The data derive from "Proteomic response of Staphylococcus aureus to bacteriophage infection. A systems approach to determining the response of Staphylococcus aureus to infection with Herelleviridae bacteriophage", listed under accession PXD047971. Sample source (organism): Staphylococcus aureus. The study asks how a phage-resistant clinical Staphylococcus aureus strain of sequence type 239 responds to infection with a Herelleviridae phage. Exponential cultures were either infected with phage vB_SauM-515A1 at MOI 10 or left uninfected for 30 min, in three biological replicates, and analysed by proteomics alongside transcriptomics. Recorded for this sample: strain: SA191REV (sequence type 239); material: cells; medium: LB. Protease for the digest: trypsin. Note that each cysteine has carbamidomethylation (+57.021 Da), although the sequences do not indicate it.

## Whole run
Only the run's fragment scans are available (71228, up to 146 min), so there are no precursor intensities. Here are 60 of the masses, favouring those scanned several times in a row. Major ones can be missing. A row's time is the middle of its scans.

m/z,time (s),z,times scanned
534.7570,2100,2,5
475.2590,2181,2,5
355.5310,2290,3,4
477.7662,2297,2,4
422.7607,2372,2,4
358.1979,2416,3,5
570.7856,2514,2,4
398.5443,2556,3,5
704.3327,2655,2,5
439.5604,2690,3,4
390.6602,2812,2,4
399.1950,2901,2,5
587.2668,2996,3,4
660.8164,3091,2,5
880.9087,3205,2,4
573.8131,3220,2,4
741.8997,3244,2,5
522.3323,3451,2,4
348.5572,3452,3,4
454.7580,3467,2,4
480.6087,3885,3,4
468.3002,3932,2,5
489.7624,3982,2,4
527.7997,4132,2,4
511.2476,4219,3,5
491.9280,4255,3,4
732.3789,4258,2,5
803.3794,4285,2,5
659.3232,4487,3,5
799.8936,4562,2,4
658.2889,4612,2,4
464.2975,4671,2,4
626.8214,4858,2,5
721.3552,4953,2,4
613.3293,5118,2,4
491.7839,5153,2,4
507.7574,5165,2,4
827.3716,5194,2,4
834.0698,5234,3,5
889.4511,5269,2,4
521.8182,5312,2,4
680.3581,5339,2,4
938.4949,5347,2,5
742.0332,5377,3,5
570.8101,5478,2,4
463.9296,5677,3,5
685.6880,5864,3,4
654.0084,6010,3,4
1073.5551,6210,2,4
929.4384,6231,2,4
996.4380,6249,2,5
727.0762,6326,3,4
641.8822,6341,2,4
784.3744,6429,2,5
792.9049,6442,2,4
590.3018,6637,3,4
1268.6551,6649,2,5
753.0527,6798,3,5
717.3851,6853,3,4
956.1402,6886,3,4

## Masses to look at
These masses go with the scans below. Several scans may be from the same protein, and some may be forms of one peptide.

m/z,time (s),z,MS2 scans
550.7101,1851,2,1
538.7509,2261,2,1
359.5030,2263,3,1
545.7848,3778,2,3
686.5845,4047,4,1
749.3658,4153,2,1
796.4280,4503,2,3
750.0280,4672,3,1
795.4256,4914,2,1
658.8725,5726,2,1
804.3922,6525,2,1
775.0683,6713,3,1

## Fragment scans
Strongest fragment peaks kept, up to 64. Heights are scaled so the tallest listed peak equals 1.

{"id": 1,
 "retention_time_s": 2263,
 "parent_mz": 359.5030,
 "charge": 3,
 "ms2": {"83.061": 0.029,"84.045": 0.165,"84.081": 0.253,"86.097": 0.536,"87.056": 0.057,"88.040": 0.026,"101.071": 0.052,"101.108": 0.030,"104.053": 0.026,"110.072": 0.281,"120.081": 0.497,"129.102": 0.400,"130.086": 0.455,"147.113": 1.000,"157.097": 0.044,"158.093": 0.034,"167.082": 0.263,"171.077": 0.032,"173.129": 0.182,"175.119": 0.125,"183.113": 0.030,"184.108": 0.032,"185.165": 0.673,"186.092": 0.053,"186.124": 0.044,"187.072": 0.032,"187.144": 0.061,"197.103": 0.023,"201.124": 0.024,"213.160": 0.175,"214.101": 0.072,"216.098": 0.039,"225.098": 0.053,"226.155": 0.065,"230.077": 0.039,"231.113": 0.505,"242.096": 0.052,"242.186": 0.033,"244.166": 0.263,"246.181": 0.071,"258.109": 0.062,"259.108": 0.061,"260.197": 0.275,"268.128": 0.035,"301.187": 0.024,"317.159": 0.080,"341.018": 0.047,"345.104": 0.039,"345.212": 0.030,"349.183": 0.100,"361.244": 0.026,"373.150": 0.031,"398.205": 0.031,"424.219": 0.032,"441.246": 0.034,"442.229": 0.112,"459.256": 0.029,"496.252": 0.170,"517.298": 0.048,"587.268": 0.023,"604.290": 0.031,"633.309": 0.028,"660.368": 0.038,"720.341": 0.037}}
Explained peaks: 84.045 immonium Q-NH3; 101.071 a1; 104.053 immonium M; 110.072 immonium H; 120.081 immonium F; 158.093 y1-NH3; 175.119 y1; 242.096 b2-H2O; 317.159 y5++; 349.183 y3; 496.252 y4; 633.309 y5; 720.341 y6
Candidate sequences: {"QMPSHFSSR": "very high"}
From: 2-oxoisovalerate dehydrogenase subunit alpha (TMSFP482_14410, A0A5S9C492)

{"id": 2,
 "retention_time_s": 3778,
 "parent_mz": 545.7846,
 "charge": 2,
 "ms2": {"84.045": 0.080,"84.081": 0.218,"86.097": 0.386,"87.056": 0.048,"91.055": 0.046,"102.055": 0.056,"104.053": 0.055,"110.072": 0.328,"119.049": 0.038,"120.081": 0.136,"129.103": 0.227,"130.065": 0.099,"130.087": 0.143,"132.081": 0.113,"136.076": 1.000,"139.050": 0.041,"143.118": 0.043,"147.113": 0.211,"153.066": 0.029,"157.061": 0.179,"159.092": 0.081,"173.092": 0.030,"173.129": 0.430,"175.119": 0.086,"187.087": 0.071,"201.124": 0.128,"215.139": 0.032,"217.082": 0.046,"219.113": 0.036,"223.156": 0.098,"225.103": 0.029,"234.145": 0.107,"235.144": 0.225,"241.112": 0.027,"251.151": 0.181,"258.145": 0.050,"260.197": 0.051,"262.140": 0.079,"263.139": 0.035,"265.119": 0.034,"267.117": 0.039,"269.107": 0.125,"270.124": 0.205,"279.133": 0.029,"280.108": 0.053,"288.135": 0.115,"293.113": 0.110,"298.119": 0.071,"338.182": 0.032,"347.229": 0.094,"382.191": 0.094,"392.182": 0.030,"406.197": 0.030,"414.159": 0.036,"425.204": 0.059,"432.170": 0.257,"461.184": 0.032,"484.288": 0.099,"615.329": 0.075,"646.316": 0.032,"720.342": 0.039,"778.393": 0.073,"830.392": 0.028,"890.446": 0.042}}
Explained peaks: 84.045 immonium E-H2O; 84.081 immonium K-NH3; 86.097 immonium L/I; 102.055 immonium E; 129.103 y1-H2O; 130.087 y1-NH3; 147.113 y1; 173.129 a2; 201.124 b2; 258.145 b3; 260.197 y2; 720.342 y6; 890.446 y8
Candidate sequences: {"SLGLSEEDLK": "very high"}
From: 2-oxoisovalerate dehydrogenase subunit alpha (TMSFP482_14410, A0A5S9C492)

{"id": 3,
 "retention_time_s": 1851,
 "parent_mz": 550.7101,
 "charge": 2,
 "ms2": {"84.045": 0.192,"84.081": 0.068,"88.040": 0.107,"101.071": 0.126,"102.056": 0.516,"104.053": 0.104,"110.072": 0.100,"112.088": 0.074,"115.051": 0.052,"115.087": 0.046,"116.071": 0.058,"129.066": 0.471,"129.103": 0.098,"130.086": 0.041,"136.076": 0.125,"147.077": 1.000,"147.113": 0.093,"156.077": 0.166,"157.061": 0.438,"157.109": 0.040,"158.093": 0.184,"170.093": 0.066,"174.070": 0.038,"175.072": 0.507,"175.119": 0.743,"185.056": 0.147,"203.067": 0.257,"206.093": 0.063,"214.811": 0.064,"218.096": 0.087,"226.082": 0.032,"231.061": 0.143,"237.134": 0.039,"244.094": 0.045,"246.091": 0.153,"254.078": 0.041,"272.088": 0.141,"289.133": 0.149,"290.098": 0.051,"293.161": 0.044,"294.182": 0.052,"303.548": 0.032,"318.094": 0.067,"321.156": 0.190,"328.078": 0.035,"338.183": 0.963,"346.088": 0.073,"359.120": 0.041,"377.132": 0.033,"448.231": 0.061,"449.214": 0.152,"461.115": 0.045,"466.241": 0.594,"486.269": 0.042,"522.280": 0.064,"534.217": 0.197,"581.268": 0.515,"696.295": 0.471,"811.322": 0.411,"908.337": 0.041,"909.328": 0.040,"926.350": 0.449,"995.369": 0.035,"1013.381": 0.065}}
Explained peaks: 84.045 immonium Q-NH3; 88.040 immonium D; 101.071 immonium Q; 112.088 immonium R-NH3; 136.076 immonium Y; 147.077 a2; 157.061 b2-H2O; 157.109 y1-H2O; 158.093 y1-NH3; 175.072 b2; 175.119 y1; 185.056 int. SD-H2O; 203.067 int. SD; 231.061 int. DD; 244.094 int. DQ; 272.088 b3-H2O; 290.098 b3; 318.094 int. SDD; 321.156 y2-NH3; 338.183 y2; 346.088 int. DDD; 359.120 int. DDQ; 448.231 y3-H2O; 449.214 y3-NH3; 461.115 int. DDDD; 466.241 y3; 581.268 y4; 696.295 y5; 811.322 y6; 908.337 y7-H2O; 909.328 y7-NH3; 926.350 y7; 995.369 y8-H2O; 1013.381 y8
Candidate sequences: {"SSDDDDQYR": "very high"}
From: 2-oxoisovalerate dehydrogenase subunit alpha (TMSFP482_14410, A0A5S9C492)

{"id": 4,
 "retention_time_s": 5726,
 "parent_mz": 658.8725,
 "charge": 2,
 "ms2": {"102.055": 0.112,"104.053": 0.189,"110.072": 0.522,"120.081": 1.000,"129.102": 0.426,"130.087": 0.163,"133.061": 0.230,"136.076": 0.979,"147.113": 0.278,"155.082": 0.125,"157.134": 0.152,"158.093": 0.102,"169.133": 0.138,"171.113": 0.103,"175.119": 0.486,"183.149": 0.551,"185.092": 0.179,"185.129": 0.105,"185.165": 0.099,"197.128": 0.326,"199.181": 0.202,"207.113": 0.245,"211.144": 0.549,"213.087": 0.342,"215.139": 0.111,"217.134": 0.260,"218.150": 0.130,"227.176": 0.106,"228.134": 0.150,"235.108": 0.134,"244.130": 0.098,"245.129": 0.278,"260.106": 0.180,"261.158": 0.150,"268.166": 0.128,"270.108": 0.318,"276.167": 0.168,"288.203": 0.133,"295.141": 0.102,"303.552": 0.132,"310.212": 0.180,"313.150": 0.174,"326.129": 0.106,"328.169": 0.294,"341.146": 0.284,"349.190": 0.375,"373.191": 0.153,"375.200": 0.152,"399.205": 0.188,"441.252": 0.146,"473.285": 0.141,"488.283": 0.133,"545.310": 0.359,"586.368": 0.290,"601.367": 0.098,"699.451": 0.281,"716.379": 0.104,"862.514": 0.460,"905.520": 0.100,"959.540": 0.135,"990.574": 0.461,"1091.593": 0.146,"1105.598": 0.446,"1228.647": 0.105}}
Explained peaks: 120.081 immonium F; 129.102 y1-H2O; 130.087 y1-NH3; 147.113 y1; 183.149 a2; 211.144 b2; 244.130 y2-NH3; 261.158 y2; 373.191 int. CVI; 375.200 y3; 488.283 y4; 601.367 y5; 716.379 b6; 959.540 y8
Candidate sequences: {"LPFVCVIINNK": "very high"}
From: 2-oxoisovalerate dehydrogenase subunit alpha (TMSFP482_14410, A0A5S9C492)

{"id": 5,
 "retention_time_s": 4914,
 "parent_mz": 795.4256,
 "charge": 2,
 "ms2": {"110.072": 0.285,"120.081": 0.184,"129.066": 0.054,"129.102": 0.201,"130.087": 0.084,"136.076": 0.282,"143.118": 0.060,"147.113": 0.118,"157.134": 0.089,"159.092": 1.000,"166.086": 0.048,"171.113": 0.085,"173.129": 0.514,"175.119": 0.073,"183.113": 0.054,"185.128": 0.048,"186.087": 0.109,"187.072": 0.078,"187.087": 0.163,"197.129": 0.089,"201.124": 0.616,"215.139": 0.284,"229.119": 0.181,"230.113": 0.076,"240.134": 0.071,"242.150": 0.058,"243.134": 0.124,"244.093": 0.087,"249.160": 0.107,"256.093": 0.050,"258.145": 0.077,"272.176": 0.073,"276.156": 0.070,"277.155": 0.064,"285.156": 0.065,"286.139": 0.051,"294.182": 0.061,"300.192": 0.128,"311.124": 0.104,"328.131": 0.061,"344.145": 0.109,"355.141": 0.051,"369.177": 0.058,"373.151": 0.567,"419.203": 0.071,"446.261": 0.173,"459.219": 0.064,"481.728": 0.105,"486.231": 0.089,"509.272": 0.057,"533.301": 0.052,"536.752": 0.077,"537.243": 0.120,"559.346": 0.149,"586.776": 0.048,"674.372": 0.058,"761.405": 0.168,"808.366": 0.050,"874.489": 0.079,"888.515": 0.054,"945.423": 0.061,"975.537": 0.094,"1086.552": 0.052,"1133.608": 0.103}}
Explained peaks: 129.102 y1-H2O; 130.087 y1-NH3; 147.113 y1; 173.129 a2; 183.113 b2-H2O; 201.124 b2; 258.145 y2-H2O; 276.156 y2; 285.156 int. VAN; 286.139 int. DLG; 300.192 b3; 446.261 y4; 559.346 y5; 674.372 y6; 761.405 y7; 874.489 y8; 975.537 y9
Candidate sequences: {"SLVANETISDLGLEK as its M+1 isotope": "high"}

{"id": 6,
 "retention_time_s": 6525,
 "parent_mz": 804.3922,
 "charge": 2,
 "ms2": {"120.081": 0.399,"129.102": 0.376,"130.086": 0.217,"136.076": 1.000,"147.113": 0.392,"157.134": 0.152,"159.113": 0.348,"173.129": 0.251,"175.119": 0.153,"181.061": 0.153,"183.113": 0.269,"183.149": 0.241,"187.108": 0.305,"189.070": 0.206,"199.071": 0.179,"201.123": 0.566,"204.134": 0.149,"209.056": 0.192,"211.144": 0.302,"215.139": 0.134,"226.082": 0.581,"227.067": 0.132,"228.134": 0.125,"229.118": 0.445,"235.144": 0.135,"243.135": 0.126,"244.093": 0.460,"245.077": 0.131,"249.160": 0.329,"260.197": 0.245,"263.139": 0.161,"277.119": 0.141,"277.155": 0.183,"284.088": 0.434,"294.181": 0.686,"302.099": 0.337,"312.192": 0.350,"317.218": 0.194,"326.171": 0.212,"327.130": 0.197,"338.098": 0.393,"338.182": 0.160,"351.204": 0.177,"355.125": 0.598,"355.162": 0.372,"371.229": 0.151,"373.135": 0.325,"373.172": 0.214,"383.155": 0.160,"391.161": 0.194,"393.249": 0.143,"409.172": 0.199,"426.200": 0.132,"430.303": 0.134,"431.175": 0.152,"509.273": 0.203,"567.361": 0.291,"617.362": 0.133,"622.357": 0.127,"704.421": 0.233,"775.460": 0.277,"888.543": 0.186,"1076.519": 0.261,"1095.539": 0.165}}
Explained peaks: 120.081 immonium F; 129.102 y1-H2O; 130.086 y1-NH3; 136.076 immonium Y; 147.113 y1; 187.108 y2-NH3; 189.070 b2; 204.134 y2; 351.204 y3; 509.273 y5; 622.357 y6
Candidate sequences: {"MGISAYDTFLSAFGK": "moderate"}
From: 2-oxoisovalerate dehydrogenase subunit alpha (TMSFP482_14410, A0A5S9C492), if the peptide is right

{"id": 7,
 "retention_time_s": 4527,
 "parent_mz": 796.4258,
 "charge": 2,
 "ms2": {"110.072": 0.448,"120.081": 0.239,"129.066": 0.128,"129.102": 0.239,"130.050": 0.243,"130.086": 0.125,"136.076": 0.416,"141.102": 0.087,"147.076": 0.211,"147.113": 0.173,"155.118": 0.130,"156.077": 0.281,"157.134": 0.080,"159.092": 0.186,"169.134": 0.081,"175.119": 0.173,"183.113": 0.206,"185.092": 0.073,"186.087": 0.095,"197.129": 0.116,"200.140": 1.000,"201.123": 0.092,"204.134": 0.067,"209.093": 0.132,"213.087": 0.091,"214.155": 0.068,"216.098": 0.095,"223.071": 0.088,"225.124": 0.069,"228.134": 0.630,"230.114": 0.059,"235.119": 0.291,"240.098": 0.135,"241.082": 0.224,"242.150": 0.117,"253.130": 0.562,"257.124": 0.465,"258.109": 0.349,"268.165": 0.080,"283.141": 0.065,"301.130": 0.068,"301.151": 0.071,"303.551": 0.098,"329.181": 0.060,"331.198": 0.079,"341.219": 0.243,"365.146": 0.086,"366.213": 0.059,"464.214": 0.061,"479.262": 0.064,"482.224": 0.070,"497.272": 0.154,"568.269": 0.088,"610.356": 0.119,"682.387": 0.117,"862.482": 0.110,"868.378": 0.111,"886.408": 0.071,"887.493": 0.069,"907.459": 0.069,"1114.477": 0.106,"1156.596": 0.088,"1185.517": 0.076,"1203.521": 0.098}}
Explained peaks: 110.072 immonium H; 156.077 y1; 200.140 a2; 228.134 b2; 235.119 y2-H2O; 253.130 y2; 268.165 int. PVA; 283.141 int. ATQ-H2O; 301.151 int. ATQ; 329.181 int. LSQ; 341.219 b3; 366.213 y3; 497.272 int. PVATQ; 610.356 int. PVATQI; 862.482 y8
Candidate sequences: {"NILSQSSPVATQIPH": "moderate"}
From: 2-oxoisovalerate dehydrogenase subunit alpha (TMSFP482_14410, A0A5S9C492), if the peptide is right

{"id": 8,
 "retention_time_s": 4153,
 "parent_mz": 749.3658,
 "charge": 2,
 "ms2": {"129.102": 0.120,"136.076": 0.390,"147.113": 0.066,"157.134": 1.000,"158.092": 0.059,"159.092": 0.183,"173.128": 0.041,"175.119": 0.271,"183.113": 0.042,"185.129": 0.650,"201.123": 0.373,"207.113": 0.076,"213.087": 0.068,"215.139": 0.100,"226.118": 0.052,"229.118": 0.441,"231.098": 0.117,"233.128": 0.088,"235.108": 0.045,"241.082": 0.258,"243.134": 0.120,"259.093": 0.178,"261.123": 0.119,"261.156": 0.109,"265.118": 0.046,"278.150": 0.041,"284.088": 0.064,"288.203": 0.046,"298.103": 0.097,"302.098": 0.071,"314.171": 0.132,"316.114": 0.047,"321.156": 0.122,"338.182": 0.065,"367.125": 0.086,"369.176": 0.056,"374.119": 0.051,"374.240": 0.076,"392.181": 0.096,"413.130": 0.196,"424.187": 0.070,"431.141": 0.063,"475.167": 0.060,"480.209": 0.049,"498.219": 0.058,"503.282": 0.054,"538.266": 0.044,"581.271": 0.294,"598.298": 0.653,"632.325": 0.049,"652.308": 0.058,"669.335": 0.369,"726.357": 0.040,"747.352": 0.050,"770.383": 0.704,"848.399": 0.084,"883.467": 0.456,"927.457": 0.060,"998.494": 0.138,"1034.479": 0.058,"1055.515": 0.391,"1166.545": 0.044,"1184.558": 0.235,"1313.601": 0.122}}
Explained peaks: 136.076 immonium Y; 157.134 a2; 158.092 y1-NH3; 175.119 y1; 185.129 b2; 201.123 int. DI-CO; 215.139 int. IT; 229.118 int. DI; 231.098 int. EE-CO; 233.128 int. PY-CO; 241.082 int. EE-H2O; 243.134 int. LE; 259.093 int. EE; 261.123 int. PY; 284.088 int. EGD-H2O; 298.103 int. EEG-H2O; 302.098 int. EGD; 314.171 b3; 316.114 int. EEG; 321.156 y2-NH3; 338.182 y2; 424.187 int. PYY; 431.141 int. EEGD; 581.271 y4-NH3; 598.298 y4; 652.308 y5-NH3; 669.335 y5; 770.383 y6; 883.467 y7; 998.494 y8; 1055.515 y9; 1166.545 y10-H2O; 1184.558 y10; 1313.601 y11
Candidate sequences: {"ALEEGDITAPYYR": "very high"}
From: 2-oxoisovalerate dehydrogenase subunit alpha (TMSFP482_14410, A0A5S9C492)

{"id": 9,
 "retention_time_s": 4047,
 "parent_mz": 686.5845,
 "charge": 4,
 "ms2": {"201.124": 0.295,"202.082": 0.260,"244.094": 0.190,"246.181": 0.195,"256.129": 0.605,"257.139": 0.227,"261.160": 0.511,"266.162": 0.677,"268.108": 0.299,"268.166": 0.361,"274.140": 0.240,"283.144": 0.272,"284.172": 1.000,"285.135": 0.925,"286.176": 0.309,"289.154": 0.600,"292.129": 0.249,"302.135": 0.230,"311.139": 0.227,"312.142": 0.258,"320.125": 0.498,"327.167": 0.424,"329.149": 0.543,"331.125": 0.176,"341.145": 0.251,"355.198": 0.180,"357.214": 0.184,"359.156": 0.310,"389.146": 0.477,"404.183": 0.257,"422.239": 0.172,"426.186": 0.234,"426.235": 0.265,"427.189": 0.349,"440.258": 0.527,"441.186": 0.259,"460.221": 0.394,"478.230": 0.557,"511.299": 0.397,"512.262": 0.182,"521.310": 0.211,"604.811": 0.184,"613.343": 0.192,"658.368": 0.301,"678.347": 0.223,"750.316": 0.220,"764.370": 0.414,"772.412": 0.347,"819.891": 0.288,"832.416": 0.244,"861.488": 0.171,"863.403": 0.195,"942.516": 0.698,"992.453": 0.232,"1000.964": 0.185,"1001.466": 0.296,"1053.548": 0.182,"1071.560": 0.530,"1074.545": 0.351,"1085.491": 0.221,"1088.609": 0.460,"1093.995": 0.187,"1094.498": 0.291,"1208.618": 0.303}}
Explained peaks: 244.094 int. GEG; 256.129 int. TAT-H2O; 266.162 y2-H2O; 268.166 b3-H2O; 274.140 int. TAT; 284.172 y2; 286.176 b3; 320.125 int. GDF; 331.125 int. GEGS; 357.214 b4; 440.258 y4; 511.299 y5; 604.811 y11++; 658.368 y6; 678.347 y12++; 764.370 y14++; 772.412 y7; 819.891 y15-NH3++; 942.516 y9; 992.453 y19-NH3++; 1000.964 y19++; 1001.466 y19++ 13C; 1053.548 y10-H2O; 1071.560 y10; 1085.491 y21-NH3++; 1093.995 y21++; 1094.498 y21++ 13C; 1208.618 y11
Candidate sequences: {"IATATVGEGSSNQGDFHEGLNFAGVHK": "very high"}
From: 2-oxoisovalerate dehydrogenase subunit alpha (TMSFP482_14410, A0A5S9C492)

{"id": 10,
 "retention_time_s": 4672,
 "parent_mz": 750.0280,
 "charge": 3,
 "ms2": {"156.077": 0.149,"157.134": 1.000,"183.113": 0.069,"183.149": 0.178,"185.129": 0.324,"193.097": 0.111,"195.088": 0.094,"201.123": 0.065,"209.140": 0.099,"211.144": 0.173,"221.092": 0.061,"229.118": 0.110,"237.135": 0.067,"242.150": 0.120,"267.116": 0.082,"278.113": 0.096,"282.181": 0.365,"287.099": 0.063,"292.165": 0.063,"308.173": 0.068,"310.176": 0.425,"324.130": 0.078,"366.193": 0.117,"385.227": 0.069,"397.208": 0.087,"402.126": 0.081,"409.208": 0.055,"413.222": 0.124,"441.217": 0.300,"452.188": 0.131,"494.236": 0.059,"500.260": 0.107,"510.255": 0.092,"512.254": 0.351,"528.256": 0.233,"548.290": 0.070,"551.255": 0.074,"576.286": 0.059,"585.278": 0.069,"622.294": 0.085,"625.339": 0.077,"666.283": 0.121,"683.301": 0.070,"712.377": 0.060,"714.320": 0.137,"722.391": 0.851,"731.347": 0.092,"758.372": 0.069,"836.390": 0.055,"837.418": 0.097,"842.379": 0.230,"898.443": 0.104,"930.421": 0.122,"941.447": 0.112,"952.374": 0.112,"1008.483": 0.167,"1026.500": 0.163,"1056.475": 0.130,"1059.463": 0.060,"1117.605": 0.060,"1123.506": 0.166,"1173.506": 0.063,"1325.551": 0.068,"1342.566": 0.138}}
Explained peaks: 157.134 a2; 183.149 int. PL-CO; 185.129 b2; 193.097 int. GY-CO; 195.088 int. HG; 211.144 int. PL; 221.092 int. GY; 242.150 b3; 278.113 int. GYG; 282.181 int. PLA; 287.099 int. DGN; 292.165 y2-H2O; 308.173 int. GIH; 310.176 y2; 324.130 int. HGE; 397.208 int. DPLA; 402.126 int. DGND; 413.222 int. PLAM; 441.217 y3; 452.188 int. HGEQ; 512.254 y4; 576.286 int. PLAMY; 625.339 y5; 712.377 b7; 722.391 y6; 837.418 y7; 898.443 b9; 1008.483 y9; 1026.500 b10; 1123.506 y10
Candidate sequences: {"ALGYGIHGEQVDGNDPLAMYK": "very high"}
From: 2-oxoisovalerate dehydrogenase subunit alpha (TMSFP482_14410, A0A5S9C492)
Another precursor seems to contribute: LDVNEGDTFTFDK [z=2] - 229.118 b2; 409.208 y3; 510.255 y4; 758.372 y6; 930.421 y8; 1059.463 y9; 1173.506 y10

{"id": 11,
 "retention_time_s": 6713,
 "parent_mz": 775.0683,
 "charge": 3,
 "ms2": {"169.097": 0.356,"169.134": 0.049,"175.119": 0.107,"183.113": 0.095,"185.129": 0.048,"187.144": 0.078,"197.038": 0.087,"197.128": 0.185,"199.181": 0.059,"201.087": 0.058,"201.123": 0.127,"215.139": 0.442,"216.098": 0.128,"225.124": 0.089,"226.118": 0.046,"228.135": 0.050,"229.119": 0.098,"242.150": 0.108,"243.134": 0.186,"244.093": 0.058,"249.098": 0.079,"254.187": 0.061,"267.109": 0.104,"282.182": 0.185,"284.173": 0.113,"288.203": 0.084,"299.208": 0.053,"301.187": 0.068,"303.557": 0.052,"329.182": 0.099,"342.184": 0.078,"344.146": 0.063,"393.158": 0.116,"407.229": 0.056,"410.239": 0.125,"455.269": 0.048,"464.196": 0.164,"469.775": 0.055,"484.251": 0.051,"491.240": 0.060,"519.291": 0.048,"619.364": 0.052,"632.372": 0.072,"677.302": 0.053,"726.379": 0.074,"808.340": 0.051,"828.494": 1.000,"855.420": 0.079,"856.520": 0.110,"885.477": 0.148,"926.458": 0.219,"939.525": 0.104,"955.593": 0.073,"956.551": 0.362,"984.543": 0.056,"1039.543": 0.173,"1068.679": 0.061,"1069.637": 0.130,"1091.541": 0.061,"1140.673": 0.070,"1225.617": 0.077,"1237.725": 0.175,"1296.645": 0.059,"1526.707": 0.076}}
Explained peaks: 215.139 a2; 216.098 int. SAG; 225.124 b2-H2O; 242.150 int. AGI; 243.134 b2; 284.173 y2; 329.182 int. LSAG; 344.146 int. IDD; 484.251 y4; 726.379 y6; 855.420 y7; 926.458 y8; 1039.543 y9; 1225.617 y10; 1526.707 y13
Candidate sequences: {"ELLSAGIIDDAWLAEIEAEHK": "very high"}
From: 2-oxoisovalerate dehydrogenase subunit alpha (TMSFP482_14410, A0A5S9C492)

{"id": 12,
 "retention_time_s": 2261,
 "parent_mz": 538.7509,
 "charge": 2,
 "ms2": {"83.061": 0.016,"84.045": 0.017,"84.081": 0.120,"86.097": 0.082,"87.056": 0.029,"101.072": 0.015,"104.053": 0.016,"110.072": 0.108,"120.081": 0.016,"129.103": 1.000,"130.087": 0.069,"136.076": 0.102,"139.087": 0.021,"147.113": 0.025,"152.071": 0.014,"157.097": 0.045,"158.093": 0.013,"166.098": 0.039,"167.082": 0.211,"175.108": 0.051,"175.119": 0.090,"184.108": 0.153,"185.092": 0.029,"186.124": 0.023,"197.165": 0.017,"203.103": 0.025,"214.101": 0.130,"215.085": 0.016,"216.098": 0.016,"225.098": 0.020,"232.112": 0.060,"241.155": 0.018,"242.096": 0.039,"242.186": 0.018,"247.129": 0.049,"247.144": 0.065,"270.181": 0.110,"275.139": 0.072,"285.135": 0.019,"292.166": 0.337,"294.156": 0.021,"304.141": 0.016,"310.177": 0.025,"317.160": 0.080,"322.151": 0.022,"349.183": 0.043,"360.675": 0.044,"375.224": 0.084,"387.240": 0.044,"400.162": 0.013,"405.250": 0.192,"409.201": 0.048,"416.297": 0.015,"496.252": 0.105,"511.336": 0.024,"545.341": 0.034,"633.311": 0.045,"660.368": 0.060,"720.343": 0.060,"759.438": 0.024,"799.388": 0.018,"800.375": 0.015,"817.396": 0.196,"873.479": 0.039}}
Same neutral mass as scan 1, in a different charge state and at about the same time. Shared peaks include scan 1's y1, y3, y4, y5, y5++ and y6.
Explained peaks: 84.045 immonium Q-NH3; 101.072 a1; 104.053 immonium M; 110.072 immonium H; 120.081 immonium F; 158.093 y1-NH3; 175.119 y1; 232.112 a2; 242.096 b2-H2O; 304.141 int. PSH-H2O; 317.160 y5++; 322.151 int. PSH; 349.183 y3; 360.675 y6++; 409.201 y7++; 496.252 y4; 633.311 y5; 720.343 y6; 799.388 y7-H2O; 800.375 y7-NH3; 817.396 y7
Candidate sequences: {"QMPSHFSSR": "very high"}
From: 2-oxoisovalerate dehydrogenase subunit alpha (TMSFP482_14410, A0A5S9C492)

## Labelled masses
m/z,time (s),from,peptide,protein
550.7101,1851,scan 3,SSDDDDQYR,2-oxoisovalerate dehydrogenase subunit alpha (A0A5S9C492)
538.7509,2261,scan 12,QMPSHFSSR,2-oxoisovalerate dehydrogenase subunit alpha (A0A5S9C492)
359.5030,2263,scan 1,QMPSHFSSR,2-oxoisovalerate dehydrogenase subunit alpha (A0A5S9C492)
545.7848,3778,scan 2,SLGLSEEDLK,2-oxoisovalerate dehydrogenase subunit alpha (A0A5S9C492)
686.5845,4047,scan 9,IATATVGEGSSNQGDFHEGLNFAGVHK,2-oxoisovalerate dehydrogenase subunit alpha (A0A5S9C492)
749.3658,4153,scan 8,ALEEGDITAPYYR,2-oxoisovalerate dehydrogenase subunit alpha (A0A5S9C492)
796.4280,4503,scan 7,NILSQSSPVATQIPH (uncertain),"2-oxoisovalerate dehydrogenase subunit alpha (A0A5S9C492), if the peptide is right"
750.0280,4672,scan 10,ALGYGIHGEQVDGNDPLAMYK,2-oxoisovalerate dehydrogenase subunit alpha (A0A5S9C492)
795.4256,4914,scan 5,SLVANETISDLGLEK as its M+1 isotope,-
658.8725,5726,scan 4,LPFVCVIINNK,2-oxoisovalerate dehydrogenase subunit alpha (A0A5S9C492)
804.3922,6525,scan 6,MGISAYDTFLSAFGK (uncertain),"2-oxoisovalerate dehydrogenase subunit alpha (A0A5S9C492), if the peptide is right"
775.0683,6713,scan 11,ELLSAGIIDDAWLAEIEAEHK,2-oxoisovalerate dehydrogenase subunit alpha (A0A5S9C492)

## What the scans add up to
- Scans 1, 2, 3, 4, 8, 9, 10, 11 and 12: 8 peptides of 2-oxoisovalerate dehydrogenase subunit alpha (TMSFP482_14410, A0A5S9C492). These scans cover residues 6-15, 59-71, 103-111, 144-181, 201-221, 250-258 and 278-298 of its 330 residues. Scans 6 and 7 may belong here too.